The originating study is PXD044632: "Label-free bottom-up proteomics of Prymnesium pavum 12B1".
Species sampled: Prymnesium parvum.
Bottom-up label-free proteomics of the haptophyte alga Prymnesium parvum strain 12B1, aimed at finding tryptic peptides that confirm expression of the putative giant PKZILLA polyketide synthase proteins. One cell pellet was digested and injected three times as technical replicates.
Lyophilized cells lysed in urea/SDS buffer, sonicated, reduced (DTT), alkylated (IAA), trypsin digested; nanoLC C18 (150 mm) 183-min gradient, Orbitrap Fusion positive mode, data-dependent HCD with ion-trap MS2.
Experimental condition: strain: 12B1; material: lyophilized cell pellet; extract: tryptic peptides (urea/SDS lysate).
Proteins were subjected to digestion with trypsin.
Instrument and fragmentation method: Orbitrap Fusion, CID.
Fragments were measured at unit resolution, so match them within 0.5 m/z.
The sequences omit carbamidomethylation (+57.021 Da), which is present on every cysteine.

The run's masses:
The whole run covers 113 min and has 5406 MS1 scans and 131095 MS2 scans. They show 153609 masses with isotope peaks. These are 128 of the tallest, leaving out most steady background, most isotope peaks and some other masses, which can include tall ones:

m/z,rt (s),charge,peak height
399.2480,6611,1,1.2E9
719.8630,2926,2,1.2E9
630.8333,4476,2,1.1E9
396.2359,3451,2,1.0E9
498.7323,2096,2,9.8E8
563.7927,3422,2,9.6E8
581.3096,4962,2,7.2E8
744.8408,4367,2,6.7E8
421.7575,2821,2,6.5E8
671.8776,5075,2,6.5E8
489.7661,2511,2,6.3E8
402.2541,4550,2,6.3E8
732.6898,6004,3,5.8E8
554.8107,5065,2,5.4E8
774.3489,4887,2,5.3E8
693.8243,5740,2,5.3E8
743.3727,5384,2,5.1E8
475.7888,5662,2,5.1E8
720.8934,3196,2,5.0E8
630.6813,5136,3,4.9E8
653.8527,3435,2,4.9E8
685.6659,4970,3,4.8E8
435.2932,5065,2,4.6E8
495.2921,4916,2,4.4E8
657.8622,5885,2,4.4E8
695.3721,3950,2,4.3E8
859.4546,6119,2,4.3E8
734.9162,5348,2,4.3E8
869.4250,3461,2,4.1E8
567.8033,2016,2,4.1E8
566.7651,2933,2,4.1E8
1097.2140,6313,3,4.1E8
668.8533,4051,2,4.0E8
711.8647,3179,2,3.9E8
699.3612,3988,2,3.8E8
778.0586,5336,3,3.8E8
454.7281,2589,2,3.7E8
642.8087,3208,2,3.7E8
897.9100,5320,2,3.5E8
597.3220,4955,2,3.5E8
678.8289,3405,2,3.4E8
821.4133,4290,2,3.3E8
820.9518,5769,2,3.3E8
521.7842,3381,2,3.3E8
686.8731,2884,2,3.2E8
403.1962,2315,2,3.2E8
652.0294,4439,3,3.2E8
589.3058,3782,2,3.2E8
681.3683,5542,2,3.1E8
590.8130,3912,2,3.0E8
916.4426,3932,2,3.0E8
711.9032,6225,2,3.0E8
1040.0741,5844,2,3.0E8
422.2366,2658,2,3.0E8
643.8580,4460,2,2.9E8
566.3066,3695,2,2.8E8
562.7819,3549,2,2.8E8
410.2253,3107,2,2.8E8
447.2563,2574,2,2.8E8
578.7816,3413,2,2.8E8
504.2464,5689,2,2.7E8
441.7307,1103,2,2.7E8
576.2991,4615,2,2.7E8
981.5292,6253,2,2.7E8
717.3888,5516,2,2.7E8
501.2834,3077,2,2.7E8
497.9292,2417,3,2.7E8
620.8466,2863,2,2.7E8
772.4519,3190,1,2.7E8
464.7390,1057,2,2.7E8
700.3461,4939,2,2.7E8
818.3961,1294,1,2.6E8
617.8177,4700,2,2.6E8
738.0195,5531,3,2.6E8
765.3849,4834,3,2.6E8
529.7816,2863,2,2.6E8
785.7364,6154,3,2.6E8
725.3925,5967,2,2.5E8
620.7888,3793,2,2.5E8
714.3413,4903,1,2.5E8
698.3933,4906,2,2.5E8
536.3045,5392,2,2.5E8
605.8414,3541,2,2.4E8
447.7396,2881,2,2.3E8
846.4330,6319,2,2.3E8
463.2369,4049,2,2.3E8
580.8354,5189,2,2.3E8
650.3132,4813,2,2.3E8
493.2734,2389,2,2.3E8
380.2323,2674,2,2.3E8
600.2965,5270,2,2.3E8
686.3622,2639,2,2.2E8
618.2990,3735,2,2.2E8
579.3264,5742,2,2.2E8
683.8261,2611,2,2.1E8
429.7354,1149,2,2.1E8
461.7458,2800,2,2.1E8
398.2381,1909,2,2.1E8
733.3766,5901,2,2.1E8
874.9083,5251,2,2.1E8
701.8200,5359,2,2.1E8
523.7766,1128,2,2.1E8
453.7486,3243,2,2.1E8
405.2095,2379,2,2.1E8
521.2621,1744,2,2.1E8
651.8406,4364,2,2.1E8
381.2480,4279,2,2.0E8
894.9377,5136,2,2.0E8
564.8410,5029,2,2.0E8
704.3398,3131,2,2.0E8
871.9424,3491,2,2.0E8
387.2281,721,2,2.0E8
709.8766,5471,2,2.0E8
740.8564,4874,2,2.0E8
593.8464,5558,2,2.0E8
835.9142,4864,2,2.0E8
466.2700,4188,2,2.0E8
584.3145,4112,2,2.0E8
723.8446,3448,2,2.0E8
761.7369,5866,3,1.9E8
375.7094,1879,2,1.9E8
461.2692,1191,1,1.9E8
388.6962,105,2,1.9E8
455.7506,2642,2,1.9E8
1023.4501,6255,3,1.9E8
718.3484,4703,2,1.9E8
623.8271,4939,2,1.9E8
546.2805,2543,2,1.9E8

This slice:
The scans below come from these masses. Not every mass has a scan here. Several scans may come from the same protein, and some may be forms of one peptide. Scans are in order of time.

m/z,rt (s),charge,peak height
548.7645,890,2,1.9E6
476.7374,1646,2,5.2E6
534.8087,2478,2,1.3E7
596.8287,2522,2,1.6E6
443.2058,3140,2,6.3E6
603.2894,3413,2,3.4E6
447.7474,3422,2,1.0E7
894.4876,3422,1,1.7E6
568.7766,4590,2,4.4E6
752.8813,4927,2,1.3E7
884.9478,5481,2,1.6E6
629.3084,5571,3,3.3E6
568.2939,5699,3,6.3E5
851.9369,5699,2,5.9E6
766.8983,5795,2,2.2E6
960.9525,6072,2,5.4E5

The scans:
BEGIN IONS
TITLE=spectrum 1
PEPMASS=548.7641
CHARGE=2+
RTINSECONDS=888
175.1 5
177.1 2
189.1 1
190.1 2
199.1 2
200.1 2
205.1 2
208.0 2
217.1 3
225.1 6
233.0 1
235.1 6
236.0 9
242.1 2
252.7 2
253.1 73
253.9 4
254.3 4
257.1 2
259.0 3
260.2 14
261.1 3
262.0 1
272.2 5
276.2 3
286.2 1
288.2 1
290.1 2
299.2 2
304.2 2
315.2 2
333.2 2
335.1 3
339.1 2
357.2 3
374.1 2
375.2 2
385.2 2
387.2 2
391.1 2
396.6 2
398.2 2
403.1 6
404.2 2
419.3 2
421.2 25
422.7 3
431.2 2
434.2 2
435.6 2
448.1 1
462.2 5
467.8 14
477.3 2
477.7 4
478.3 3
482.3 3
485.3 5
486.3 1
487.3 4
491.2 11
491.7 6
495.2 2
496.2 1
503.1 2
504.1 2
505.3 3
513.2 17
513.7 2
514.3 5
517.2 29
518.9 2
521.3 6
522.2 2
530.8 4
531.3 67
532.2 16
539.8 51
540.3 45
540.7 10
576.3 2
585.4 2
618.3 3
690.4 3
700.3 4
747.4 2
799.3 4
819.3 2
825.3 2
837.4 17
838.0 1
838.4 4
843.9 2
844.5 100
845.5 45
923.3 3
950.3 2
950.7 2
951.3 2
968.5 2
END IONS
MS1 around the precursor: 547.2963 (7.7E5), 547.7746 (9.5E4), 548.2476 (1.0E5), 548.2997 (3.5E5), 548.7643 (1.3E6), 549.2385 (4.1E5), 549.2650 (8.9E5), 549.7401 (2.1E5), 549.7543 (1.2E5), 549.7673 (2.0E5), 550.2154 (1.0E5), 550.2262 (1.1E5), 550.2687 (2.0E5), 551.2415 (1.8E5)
Proposed sequence: DHPETQELK [good, 95%]
Protein: methionine synthase (AB1Y20_000608, A0AB34K906)
Fragment ions:
mz,ion
225.1,a2
235.1,b2-H2O
236.0,b2-NH3
253.1,b2
260.2,y2
422.7,y7²⁺
491.2,y8²⁺
517.2,y4
539.8,p-H2O²⁺
618.3,y5
690.4,b6-H2O
837.4,b7
844.5,y7
845.5,y7 M+1

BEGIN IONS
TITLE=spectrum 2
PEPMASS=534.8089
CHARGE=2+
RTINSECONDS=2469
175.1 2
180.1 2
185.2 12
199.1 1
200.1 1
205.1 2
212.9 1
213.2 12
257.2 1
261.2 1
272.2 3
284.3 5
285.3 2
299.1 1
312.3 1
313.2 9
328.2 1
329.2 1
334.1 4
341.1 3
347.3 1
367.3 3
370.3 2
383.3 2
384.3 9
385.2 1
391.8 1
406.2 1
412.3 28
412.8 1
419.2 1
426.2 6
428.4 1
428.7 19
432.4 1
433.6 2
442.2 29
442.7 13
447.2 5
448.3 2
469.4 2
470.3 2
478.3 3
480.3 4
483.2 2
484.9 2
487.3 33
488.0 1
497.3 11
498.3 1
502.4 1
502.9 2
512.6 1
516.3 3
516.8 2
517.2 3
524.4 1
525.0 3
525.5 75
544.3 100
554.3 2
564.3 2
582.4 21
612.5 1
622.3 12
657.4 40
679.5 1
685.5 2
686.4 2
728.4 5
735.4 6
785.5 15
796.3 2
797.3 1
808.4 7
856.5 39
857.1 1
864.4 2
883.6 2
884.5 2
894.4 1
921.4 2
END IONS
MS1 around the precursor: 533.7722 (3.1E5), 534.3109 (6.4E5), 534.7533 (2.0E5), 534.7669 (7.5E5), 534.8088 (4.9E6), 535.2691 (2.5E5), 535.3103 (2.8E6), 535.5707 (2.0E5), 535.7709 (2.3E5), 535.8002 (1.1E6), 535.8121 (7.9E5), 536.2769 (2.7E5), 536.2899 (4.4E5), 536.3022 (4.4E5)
Proposed sequence: LVAGAIGPTNR [firm, 99%]
Protein: methionine synthase (AB1Y20_000608, A0AB34K906)
Fragment ions:
mz,ion
175.1,y1
185.2,a2
213.2,b2
272.2,y2-NH3
284.3,b3
313.2,a4
341.1,b4
384.3,a5 or y8-H2O²⁺
412.3,b5
428.7,y9²⁺
470.3,y4-NH3
478.3,y10²⁺
487.3,y4
497.3,a6
544.3,y5
582.4,b7
657.4,y6
728.4,y7
785.5,y8
856.5,y9

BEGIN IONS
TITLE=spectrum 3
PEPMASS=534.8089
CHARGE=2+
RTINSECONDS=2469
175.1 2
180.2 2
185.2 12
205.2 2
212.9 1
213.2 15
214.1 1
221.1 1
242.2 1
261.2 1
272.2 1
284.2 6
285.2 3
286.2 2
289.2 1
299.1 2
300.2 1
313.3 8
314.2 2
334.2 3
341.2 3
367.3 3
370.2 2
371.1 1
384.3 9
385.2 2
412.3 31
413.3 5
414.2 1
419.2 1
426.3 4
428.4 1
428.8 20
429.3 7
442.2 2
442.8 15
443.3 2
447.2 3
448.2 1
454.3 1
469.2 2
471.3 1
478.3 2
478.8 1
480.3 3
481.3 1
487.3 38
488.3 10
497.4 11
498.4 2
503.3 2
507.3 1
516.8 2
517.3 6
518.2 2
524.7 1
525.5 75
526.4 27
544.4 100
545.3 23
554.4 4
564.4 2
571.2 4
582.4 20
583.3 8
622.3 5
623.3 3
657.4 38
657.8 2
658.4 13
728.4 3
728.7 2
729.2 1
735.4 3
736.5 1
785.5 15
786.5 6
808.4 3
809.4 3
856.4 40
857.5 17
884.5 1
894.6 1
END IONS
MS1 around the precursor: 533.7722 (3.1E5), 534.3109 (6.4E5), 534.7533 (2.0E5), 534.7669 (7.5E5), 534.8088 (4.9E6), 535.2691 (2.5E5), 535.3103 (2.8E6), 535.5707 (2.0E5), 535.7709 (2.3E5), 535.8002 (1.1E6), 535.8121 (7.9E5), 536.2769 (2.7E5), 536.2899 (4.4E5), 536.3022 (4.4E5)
Same precursor as scan 2 and at about the same time. Shared peaks include that scan's y4, y5, y6, y7, y8, y9, y9²⁺ and y10²⁺.
Proposed sequence: LVAGAIGPTNR [firm, 99%]
Protein: methionine synthase (AB1Y20_000608, A0AB34K906)
Fragment ions:
mz,ion
185.2,a2
213.2,b2
284.2,b3
313.3,a4
341.2,b4
384.3,a5 or y8-H2O²⁺
412.3,b5
413.3,b5 M+1
428.8,y9²⁺
478.3,y10²⁺
487.3,y4
488.3,y4 M+1
497.4,a6
525.5,b6
526.4,b6 M+1
544.4,y5
545.3,y5 M+1
554.4,a7
582.4,b7
583.3,b7 M+1
657.4,y6
728.4,y7
785.5,y8
786.5,y8 M+1
856.4,y9
857.5,y9 M+1

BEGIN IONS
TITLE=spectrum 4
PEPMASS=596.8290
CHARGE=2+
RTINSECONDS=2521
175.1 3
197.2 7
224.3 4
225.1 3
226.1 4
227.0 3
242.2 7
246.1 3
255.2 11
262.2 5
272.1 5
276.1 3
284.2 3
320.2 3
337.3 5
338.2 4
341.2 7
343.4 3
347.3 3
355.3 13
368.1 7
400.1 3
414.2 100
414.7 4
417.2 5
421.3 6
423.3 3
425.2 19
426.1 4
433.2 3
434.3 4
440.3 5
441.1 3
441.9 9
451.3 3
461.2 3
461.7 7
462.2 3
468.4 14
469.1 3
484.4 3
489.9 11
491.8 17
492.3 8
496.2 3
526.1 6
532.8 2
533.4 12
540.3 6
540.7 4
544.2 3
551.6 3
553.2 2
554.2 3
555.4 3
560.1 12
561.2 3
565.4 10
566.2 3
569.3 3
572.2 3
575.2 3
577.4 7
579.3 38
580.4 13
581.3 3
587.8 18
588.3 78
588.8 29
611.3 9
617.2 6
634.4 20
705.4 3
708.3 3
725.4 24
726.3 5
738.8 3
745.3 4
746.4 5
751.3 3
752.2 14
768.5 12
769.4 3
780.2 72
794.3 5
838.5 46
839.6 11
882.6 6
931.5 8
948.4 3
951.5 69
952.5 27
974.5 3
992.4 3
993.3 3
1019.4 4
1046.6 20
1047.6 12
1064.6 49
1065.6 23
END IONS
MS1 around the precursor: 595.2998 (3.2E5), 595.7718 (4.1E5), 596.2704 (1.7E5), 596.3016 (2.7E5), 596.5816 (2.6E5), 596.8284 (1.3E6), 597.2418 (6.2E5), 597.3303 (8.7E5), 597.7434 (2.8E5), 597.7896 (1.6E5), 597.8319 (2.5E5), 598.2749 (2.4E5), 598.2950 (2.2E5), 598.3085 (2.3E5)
Proposed sequence: KLILNGEYDK [firm, 99%]
Protein: methionine synthase (AB1Y20_000608, A0AB34K906)
Fragment ions:
mz,ion
242.2,b2
262.2,y2
337.3,b3-H2O
355.3,b3
425.2,y3
426.1,y3 M+1
440.3,a4
468.4,b4
554.2,y4
565.4,b5-NH3
566.2,b5-NH3 M+1
588.3,p-H2O²⁺
611.3,y5
708.3,y6-NH3
725.4,y6
726.3,y6 M+1
768.5,b7
769.4,b7 M+1
838.5,y7
839.6,y7 M+1
931.5,b8
951.5,y8
952.5,y8 M+1
1046.6,b9
1064.6,y9
1065.6,y9 M+1

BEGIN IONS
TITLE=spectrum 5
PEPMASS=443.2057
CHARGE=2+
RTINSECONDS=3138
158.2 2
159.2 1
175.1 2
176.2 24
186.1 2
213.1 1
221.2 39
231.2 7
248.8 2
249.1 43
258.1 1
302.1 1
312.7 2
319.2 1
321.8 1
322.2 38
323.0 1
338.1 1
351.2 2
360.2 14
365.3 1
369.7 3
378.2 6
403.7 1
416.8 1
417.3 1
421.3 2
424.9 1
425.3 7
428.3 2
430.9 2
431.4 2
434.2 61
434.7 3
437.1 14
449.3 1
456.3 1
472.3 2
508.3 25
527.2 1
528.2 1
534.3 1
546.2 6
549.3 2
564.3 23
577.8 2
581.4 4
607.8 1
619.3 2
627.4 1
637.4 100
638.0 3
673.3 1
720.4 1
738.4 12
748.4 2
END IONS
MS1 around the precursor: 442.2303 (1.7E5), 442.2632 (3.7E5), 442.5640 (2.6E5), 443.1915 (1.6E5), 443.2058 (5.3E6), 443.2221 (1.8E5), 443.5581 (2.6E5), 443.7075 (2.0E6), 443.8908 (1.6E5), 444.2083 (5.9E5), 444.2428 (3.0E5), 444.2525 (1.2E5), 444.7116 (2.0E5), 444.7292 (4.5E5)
Proposed sequence: FTEADFR [firm, 99%]
Protein: methionine synthase (AB1Y20_000608, A0AB34K906)
Fragment ions:
mz,ion
158.2,y1-NH3
221.2,a2
231.2,b2-H2O
249.1,b2
322.2,y2
360.2,b3-H2O
369.7,y6²⁺
378.2,b3
434.2,p-H2O²⁺
437.1,y3
508.3,y4
546.2,b5-H2O
564.3,b5
637.4,y5
738.4,y6

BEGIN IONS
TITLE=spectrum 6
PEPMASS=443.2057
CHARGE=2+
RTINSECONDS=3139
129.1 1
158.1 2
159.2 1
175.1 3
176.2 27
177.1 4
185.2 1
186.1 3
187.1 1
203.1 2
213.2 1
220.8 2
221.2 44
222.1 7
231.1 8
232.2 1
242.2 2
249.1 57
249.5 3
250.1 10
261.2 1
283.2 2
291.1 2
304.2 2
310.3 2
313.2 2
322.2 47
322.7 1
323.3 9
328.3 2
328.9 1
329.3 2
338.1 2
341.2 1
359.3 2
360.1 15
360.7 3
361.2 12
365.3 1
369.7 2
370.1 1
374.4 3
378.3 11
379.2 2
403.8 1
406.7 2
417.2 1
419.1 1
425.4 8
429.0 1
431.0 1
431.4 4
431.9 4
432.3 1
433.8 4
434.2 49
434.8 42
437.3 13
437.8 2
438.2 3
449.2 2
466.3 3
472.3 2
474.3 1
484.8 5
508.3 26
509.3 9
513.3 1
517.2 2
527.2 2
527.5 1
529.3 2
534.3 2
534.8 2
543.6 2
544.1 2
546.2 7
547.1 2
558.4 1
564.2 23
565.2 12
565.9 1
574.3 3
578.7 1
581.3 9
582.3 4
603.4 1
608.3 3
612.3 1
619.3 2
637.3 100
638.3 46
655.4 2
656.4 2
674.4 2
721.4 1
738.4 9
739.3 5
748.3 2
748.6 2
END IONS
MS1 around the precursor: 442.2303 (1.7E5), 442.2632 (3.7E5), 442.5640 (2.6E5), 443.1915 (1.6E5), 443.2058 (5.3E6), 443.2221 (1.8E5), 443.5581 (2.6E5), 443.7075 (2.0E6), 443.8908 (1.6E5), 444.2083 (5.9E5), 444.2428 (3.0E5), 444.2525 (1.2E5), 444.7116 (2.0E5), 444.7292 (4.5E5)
Same precursor as scan 5 and at about the same time. The peaks in common include that scan's b3, b5, y2, y3, y4, y5, y6 and y6²⁺.
Proposed sequence: FTEADFR [firm, 99%]
Protein: methionine synthase (AB1Y20_000608, A0AB34K906)
Fragment ions:
mz,ion
158.1,y1-NH3
175.1,y1
221.2,a2
231.1,b2-H2O
249.1,b2
322.2,y2
360.1,b3-H2O
369.7,y6²⁺
378.3,b3
379.2,b3 M+1
434.2,p-H2O²⁺
437.3,y3
508.3,y4
509.3,y4 M+1
546.2,b5-H2O
547.1,b5-H2O M+1
564.2,b5
619.3,y5-H2O
637.3,y5
638.3,y5 M+1
738.4,y6
739.3,y6 M+1

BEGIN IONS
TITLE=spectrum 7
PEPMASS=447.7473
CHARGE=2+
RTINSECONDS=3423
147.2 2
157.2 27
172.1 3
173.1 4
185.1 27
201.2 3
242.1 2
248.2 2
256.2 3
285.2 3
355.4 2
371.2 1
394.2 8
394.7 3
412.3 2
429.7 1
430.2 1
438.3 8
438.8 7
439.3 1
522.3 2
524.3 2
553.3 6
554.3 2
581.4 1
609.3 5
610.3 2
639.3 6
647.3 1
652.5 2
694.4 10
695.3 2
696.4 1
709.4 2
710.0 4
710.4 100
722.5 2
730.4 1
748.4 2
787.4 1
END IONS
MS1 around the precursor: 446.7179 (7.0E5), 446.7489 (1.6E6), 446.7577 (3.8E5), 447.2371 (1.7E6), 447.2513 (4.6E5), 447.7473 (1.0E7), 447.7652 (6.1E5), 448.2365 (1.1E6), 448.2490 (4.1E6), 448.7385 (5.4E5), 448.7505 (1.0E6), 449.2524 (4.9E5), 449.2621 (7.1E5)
Proposed sequence: AIADYITK [firm, 99%]
Protein: methionine synthase (AB1Y20_000608, A0AB34K906)
Fragment ions:
mz,ion
157.2,a2
185.1,b2
248.2,y2
256.2,b3
371.2,b4
438.3,p-H2O²⁺
639.3,y5
647.3,b6
710.4,y6
748.4,b7

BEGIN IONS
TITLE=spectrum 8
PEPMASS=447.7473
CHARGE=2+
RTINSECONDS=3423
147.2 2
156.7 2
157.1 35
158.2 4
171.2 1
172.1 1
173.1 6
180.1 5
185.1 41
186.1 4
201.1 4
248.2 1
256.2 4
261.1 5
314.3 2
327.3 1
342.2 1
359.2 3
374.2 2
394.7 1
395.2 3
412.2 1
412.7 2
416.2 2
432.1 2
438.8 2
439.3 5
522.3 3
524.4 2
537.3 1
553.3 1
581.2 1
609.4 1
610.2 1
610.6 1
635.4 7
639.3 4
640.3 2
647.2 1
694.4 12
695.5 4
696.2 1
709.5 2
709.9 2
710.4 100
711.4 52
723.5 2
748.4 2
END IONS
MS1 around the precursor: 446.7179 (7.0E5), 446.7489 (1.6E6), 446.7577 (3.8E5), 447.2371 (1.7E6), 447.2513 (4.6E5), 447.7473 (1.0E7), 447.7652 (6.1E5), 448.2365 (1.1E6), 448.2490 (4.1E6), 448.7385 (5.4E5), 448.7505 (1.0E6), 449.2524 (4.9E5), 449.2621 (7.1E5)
The same precursor as scan 7 and at about the same time. Recurring here: scan 7's b2, b3, y5 and y6.
Proposed sequence: AIADYITK [firm, 99%]
Protein: methionine synthase (AB1Y20_000608, A0AB34K906)
Fragment ions:
mz,ion
147.2,y1
157.1,a2
185.1,b2
256.2,b3
438.8,p-H2O²⁺
639.3,y5
640.3,y5 M+1
710.4,y6
711.4,y6 M+1

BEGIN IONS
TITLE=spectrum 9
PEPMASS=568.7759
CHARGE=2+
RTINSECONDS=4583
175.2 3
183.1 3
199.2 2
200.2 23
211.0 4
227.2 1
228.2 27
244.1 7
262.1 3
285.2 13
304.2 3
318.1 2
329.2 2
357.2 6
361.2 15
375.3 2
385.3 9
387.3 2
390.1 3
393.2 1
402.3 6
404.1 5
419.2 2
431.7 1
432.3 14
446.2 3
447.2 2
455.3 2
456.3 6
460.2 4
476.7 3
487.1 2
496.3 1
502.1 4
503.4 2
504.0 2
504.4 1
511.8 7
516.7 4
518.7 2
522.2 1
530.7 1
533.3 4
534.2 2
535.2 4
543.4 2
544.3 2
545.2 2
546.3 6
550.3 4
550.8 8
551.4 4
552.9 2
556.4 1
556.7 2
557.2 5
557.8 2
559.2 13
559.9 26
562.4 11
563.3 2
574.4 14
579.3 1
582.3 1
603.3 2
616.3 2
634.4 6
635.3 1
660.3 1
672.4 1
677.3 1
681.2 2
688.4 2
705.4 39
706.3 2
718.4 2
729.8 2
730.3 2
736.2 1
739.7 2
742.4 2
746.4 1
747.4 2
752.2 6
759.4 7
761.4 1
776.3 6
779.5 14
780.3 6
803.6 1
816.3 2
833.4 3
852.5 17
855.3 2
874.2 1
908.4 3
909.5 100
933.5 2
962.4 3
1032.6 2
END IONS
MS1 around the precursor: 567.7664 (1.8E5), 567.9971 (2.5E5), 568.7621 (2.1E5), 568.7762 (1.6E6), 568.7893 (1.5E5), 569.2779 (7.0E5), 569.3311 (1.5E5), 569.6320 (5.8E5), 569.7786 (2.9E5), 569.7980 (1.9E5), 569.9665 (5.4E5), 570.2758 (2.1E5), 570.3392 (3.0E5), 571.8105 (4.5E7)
Proposed sequence: NLGFMNVGER [firm, 99%]
Protein: methionine synthase (AB1Y20_000608, A0AB34K906)
Fragment ions:
mz,ion
175.2,y1
200.2,a2
228.2,b2
285.2,b3
304.2,y2
361.2,y3
432.3,b4
460.2,y4
511.8,y9²⁺
546.3,b5-NH3
559.9,p-H2O²⁺
574.4,y5
688.4,y6-NH3
705.4,y6
706.3,y6 M+1
759.4,b7-NH3
776.3,b7
833.4,b8
852.5,y7
909.5,y8
962.4,b9

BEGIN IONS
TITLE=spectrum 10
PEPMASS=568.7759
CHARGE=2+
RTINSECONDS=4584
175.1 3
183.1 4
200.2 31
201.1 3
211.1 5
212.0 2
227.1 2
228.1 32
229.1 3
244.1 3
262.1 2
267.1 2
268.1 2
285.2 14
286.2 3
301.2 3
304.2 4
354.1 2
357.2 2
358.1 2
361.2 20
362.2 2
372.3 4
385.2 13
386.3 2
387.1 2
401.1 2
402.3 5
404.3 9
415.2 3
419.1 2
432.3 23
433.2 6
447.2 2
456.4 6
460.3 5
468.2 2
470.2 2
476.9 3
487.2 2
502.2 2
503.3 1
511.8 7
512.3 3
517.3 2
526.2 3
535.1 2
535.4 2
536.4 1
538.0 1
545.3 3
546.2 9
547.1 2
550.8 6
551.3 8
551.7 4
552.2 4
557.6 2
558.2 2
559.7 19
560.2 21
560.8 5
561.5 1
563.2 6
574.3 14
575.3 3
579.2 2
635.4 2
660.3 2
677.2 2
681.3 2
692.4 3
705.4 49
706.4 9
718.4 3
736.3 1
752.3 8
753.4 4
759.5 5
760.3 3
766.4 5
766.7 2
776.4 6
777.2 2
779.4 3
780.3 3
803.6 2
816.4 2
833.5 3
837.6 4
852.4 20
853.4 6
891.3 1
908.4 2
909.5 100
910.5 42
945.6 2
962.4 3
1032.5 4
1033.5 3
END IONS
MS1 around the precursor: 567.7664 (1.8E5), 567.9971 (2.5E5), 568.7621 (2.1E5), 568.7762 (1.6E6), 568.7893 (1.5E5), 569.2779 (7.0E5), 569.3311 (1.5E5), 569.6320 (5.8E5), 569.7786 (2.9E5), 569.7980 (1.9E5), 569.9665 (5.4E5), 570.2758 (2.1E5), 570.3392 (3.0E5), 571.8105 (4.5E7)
The same precursor as scan 9 and at about the same time. The peaks in common include that scan's y2, y3, y4, y5, y6, y7, y8 and y9²⁺.
Proposed sequence: NLGFMNVGER [firm, 99%]
Protein: methionine synthase (AB1Y20_000608, A0AB34K906)
Fragment ions:
mz,ion
175.1,y1
200.2,a2
211.1,b2-NH3
228.1,b2
285.2,b3
304.2,y2
361.2,y3
362.2,y3 M+1
404.3,a4
415.2,b4-NH3
432.3,b4
433.2,b4 M+1
460.3,y4
511.8,y9²⁺
545.3,b5-H2O
546.2,b5-NH3
547.1,b5-NH3 M+1
559.7,p-H2O²⁺
574.3,y5
575.3,y5 M+1
660.3,b6-NH3
705.4,y6
706.4,y6 M+1
759.5,b7-NH3
760.3,b7-NH3 M+1
776.4,b7
816.4,b8-NH3
833.5,b8
852.4,y7
853.4,y7 M+1
909.5,y8
910.5,y8 M+1
962.4,b9

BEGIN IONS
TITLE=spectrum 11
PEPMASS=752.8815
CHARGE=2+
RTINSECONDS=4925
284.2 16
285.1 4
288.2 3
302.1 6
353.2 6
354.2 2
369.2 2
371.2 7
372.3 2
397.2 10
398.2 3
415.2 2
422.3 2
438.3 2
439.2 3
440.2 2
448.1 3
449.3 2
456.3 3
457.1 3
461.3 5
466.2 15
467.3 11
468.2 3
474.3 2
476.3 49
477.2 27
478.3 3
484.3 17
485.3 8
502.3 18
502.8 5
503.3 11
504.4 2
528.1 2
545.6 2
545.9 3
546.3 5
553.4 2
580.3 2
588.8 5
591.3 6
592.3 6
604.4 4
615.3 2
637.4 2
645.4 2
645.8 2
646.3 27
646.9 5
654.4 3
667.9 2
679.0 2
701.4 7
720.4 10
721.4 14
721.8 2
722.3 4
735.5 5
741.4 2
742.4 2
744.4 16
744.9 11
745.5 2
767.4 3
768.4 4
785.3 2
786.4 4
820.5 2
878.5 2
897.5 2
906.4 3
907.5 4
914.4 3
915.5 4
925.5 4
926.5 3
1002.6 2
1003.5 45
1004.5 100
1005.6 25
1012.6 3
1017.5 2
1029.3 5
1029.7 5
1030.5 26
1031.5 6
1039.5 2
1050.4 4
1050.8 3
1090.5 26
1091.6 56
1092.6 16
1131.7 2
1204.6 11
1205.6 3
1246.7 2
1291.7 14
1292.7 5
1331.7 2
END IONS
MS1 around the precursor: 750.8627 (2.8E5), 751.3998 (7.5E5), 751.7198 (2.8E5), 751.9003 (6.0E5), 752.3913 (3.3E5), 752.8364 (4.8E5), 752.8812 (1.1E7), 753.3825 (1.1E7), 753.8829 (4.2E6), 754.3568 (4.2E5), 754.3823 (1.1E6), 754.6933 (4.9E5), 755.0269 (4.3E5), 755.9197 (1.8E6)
Proposed sequence: TLSISPSVEDPGFR [firm, 99%]
Protein: methionine synthase (AB1Y20_000608, A0AB34K906)
Fragment ions:
mz,ion
284.2,b3-H2O
397.2,b4-H2O
398.2,b4-H2O M+1
415.2,b4
474.3,a5
476.3,y4
484.3,b5-H2O
502.3,b5
591.3,y5
720.4,y6
767.4,b8-H2O
906.4,y8
914.4,b9
1003.5,y9
1090.5,y10

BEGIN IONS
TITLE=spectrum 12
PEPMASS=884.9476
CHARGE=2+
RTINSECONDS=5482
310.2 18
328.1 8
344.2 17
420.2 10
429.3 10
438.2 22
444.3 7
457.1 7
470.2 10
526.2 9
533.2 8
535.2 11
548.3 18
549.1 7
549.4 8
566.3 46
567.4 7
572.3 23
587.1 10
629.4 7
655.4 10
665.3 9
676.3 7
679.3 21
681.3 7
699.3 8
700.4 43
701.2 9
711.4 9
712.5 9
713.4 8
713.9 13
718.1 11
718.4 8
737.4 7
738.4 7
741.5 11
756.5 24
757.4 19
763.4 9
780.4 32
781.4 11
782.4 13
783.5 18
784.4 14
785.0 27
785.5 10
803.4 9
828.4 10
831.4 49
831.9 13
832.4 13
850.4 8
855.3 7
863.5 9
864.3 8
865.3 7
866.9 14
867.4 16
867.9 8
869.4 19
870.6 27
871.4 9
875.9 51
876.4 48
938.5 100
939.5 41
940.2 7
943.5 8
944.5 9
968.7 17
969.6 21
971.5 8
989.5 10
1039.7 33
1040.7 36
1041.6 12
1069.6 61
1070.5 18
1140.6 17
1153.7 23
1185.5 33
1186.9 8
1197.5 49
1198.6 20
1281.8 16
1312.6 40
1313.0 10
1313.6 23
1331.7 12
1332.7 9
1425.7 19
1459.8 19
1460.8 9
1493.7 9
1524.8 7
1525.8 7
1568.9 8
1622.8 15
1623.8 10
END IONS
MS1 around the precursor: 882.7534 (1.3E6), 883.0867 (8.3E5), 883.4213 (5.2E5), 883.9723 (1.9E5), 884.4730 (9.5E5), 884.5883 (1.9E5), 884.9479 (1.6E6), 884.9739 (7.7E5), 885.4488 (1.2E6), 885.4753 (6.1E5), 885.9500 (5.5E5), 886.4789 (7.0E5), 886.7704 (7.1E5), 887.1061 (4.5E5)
Proposed sequence: IMVIDGAMGTTIQQYK [firm, 99%]
Protein: methionine synthase (AB1Y20_000608, A0AB34K906)
Fragment ions:
mz,ion
310.2,y2
344.2,b3
420.2,y3-H2O
429.3,a4
438.2,y3
535.2,y9²⁺
548.3,y4-H2O
566.3,y4
567.4,y4 M+1
572.3,b5
629.4,b6
679.3,y5
700.4,b7
763.4,y6-NH3 or y14²⁺
780.4,y6
781.4,y6 M+1
803.4,a8
828.4,y15²⁺
831.4,b8
863.5,y7-H2O
875.9,p-H2O²⁺
938.5,y8
939.5,y8 M+1
971.5,b10-H2O
989.5,b10
1069.6,y9
1070.5,y9 M+1
1140.6,y10
1185.5,b12-H2O
1197.5,y11
1198.6,y11 M+1
1312.6,y12
1331.7,b13
1332.7,b13 M+1
1425.7,y13
1459.8,b14
1460.8,b14 M+1
1524.8,y14
1525.8,y14 M+1
1622.8,b15
1623.8,b15 M+1

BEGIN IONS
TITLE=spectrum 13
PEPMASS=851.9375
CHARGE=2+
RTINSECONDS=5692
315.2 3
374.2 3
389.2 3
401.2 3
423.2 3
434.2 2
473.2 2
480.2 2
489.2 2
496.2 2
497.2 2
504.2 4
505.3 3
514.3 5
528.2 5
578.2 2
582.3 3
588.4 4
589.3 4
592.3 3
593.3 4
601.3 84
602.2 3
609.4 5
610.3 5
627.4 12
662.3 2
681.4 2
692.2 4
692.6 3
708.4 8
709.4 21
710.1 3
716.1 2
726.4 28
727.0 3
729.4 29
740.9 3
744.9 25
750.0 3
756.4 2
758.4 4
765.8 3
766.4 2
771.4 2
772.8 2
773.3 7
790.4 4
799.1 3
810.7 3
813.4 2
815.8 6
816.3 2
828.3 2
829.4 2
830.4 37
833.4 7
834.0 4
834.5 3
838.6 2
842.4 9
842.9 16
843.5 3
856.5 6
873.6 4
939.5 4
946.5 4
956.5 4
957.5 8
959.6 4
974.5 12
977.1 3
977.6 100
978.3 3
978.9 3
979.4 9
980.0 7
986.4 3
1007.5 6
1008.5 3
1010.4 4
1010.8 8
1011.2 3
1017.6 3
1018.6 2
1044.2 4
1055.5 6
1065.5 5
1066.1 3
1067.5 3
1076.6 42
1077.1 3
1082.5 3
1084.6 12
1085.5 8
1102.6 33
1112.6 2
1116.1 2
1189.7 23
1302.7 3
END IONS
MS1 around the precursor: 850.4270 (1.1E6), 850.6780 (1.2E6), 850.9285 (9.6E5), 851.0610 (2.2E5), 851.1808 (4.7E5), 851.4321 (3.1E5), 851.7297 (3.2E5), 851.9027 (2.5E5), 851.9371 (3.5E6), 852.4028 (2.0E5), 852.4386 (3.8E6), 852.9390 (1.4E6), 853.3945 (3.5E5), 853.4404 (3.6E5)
Proposed sequence: GNNDLLVFTQPDTIR [firm, 99%]
Protein: methionine synthase (AB1Y20_000608, A0AB34K906)
Fragment ions:
mz,ion
389.2,y3
401.2,b4
496.2,b5-H2O
504.2,y4
514.3,b5
601.3,y5
602.2,y5 M+1
609.4,b6-H2O
610.3,b6-NH3
627.4,b6
708.4,b7-H2O
709.4,b7-NH3
726.4,b7
729.4,y6
813.4,y7-NH3
830.4,y7
842.9,p-H2O²⁺
856.5,b8-NH3
956.5,b9-H2O
957.5,b9-NH3
959.6,y8-H2O
974.5,b9
977.6,y8
1076.6,y9
1084.6,b10-H2O
1102.6,b10
1189.7,y10
1302.7,y11

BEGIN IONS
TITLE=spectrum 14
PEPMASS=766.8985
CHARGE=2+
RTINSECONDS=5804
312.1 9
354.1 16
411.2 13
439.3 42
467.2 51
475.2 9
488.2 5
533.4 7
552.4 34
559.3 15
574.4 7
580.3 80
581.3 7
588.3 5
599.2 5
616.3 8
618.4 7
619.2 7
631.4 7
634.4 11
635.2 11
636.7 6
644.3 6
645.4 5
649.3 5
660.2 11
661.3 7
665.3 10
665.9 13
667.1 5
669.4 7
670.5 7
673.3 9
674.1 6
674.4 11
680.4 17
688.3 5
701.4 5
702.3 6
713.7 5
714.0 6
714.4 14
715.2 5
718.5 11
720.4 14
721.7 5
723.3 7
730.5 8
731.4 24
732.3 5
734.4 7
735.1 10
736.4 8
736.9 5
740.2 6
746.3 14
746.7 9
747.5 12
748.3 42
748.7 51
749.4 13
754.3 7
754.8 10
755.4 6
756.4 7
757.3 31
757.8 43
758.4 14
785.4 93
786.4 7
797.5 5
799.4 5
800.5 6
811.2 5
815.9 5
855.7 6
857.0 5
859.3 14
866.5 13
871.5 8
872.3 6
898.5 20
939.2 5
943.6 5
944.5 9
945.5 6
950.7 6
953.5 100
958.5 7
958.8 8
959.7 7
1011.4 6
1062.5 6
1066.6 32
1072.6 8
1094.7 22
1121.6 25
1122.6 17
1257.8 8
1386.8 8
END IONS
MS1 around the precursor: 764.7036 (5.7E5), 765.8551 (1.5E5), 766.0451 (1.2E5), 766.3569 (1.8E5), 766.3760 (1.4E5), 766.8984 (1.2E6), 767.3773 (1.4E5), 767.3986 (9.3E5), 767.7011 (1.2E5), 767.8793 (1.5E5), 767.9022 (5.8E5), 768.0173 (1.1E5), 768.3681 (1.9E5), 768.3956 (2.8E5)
Proposed sequence: FLNM(ox)LIPEPDISK [fair, 75%]
Protein: methionine synthase (AB1Y20_000608, A0AB34K906), if the peptide is right
Fragment ions:
mz,ion
559.3,y5
618.4,b5-NH3
635.2,b5
688.3,y6
720.4,a6
730.5,b6-H2O
731.4,b6-NH3
732.3,b6-NH3 M+1
757.8,p-H2O²⁺
785.4,y7
786.4,y7 M+1
898.5,y8
1386.8,b12

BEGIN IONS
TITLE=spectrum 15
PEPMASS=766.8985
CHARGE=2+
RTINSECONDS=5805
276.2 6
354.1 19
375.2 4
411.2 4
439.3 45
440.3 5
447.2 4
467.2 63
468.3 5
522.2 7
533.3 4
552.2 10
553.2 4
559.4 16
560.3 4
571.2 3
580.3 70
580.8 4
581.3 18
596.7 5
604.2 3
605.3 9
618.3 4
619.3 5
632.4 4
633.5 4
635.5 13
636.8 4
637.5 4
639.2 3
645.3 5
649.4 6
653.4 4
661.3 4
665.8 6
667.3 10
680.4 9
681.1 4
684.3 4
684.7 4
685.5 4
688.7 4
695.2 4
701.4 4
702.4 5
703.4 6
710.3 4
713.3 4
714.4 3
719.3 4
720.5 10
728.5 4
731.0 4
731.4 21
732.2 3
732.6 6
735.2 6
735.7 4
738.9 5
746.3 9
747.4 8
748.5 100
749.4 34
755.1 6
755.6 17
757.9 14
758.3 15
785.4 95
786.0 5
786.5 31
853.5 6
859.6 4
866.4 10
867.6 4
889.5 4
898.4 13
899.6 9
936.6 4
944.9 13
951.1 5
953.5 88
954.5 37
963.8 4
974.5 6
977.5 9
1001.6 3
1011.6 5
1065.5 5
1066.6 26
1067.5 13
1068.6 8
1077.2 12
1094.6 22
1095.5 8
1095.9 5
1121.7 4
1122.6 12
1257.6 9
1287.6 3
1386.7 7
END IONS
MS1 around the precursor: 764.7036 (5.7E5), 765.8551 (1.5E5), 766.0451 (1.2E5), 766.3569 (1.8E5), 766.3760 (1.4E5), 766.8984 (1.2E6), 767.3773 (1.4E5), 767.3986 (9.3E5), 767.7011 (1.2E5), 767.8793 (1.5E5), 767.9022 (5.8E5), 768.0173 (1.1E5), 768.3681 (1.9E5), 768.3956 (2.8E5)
Proposed sequence: FLNM(ox)LIPEPDISK [fair, 80%]
Protein: methionine synthase (AB1Y20_000608, A0AB34K906), if the peptide is right
Fragment ions:
mz,ion
375.2,b3
522.2,b4
559.4,y5
560.3,y5 M+1
580.3,y10²⁺
618.3,b5-NH3
635.5,b5
636.8,y11²⁺
731.4,b6-NH3
732.2,b6-NH3 M+1
748.5,b6
749.4,b6 M+1
757.9,p-H2O²⁺
785.4,y7
974.5,b8
1011.6,y9
1386.7,b12

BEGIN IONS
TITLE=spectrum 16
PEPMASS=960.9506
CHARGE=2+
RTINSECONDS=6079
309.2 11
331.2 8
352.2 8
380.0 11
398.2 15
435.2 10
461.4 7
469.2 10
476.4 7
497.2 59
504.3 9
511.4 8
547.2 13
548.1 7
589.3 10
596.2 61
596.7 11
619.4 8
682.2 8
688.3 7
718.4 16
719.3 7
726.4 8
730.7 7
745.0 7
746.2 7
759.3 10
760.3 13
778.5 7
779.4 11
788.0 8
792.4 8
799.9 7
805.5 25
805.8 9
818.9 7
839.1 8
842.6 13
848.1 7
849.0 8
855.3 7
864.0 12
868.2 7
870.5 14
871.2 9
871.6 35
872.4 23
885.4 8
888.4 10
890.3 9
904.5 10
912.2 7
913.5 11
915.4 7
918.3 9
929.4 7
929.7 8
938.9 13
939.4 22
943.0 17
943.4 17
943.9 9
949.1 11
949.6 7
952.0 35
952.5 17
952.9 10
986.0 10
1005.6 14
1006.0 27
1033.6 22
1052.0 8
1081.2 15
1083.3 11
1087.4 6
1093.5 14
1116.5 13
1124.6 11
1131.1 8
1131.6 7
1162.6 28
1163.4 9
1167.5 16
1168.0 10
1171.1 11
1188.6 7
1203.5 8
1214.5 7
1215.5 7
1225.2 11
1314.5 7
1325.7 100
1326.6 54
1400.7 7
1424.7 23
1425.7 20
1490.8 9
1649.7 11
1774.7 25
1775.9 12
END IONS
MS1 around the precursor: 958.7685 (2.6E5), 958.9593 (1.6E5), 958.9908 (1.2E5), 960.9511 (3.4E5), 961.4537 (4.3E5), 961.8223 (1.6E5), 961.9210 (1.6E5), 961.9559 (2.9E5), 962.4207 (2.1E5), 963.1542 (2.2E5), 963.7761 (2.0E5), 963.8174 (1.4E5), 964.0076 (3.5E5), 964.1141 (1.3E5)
Proposed sequence: (pyro)-QQSAVVYEDLSEEELAK [firm, 99%]
Protein: methionine synthase (AB1Y20_000608, A0AB34K906)
Fragment ions:
mz,ion
309.2,b3-H2O
331.2,y3
398.2,b4
497.2,b5
589.3,y5
596.2,b6
718.4,y6
719.3,y6 M+1
759.3,b7
805.5,y7
870.5,b8-H2O
888.4,b8
952.0,p-H2O²⁺
1033.6,y9
1116.5,b10
1162.6,y10
1163.4,y10 M+1
1203.5,b11
1314.5,b12-H2O
1325.7,y11
1326.6,y11 M+1
1424.7,y12
1425.7,y12 M+1

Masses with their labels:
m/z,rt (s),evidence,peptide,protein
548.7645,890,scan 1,DHPETQELK,methionine synthase (A0AB34K906)
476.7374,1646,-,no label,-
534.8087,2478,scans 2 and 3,LVAGAIGPTNR,methionine synthase (A0AB34K906)
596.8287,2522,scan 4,KLILNGEYDK,methionine synthase (A0AB34K906)
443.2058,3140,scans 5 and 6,FTEADFR,methionine synthase (A0AB34K906)
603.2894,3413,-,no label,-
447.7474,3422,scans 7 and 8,AIADYITK,methionine synthase (A0AB34K906)
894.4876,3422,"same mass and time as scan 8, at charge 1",AIADYITK,methionine synthase (A0AB34K906)
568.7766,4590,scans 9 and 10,NLGFMNVGER,methionine synthase (A0AB34K906)
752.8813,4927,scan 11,TLSISPSVEDPGFR,methionine synthase (A0AB34K906)
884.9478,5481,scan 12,IMVIDGAMGTTIQQYK,methionine synthase (A0AB34K906)
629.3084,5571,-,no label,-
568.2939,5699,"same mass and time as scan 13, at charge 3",GNNDLLVFTQPDTIR,methionine synthase (A0AB34K906)
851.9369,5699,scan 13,GNNDLLVFTQPDTIR,methionine synthase (A0AB34K906)
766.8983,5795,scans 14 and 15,FLNM(ox)LIPEPDISK (uncertain),"methionine synthase (A0AB34K906), if the peptide is right"
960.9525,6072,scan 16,(pyro)-QQSAVVYEDLSEEELAK,methionine synthase (A0AB34K906)

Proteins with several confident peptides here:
- Scans 1, 2, 3, 4, 5, 6, 7, 8, 9, 10, 11, 12, 13 and 16: 10 peptides of methionine synthase (AB1Y20_000608, A0AB34K906). These scans cover residues 18-34, 82-89, 95-117, 123-146, 209-233, 439-448 and 459-468 of its 1341 residues. Scans 14 and 15 may belong here too.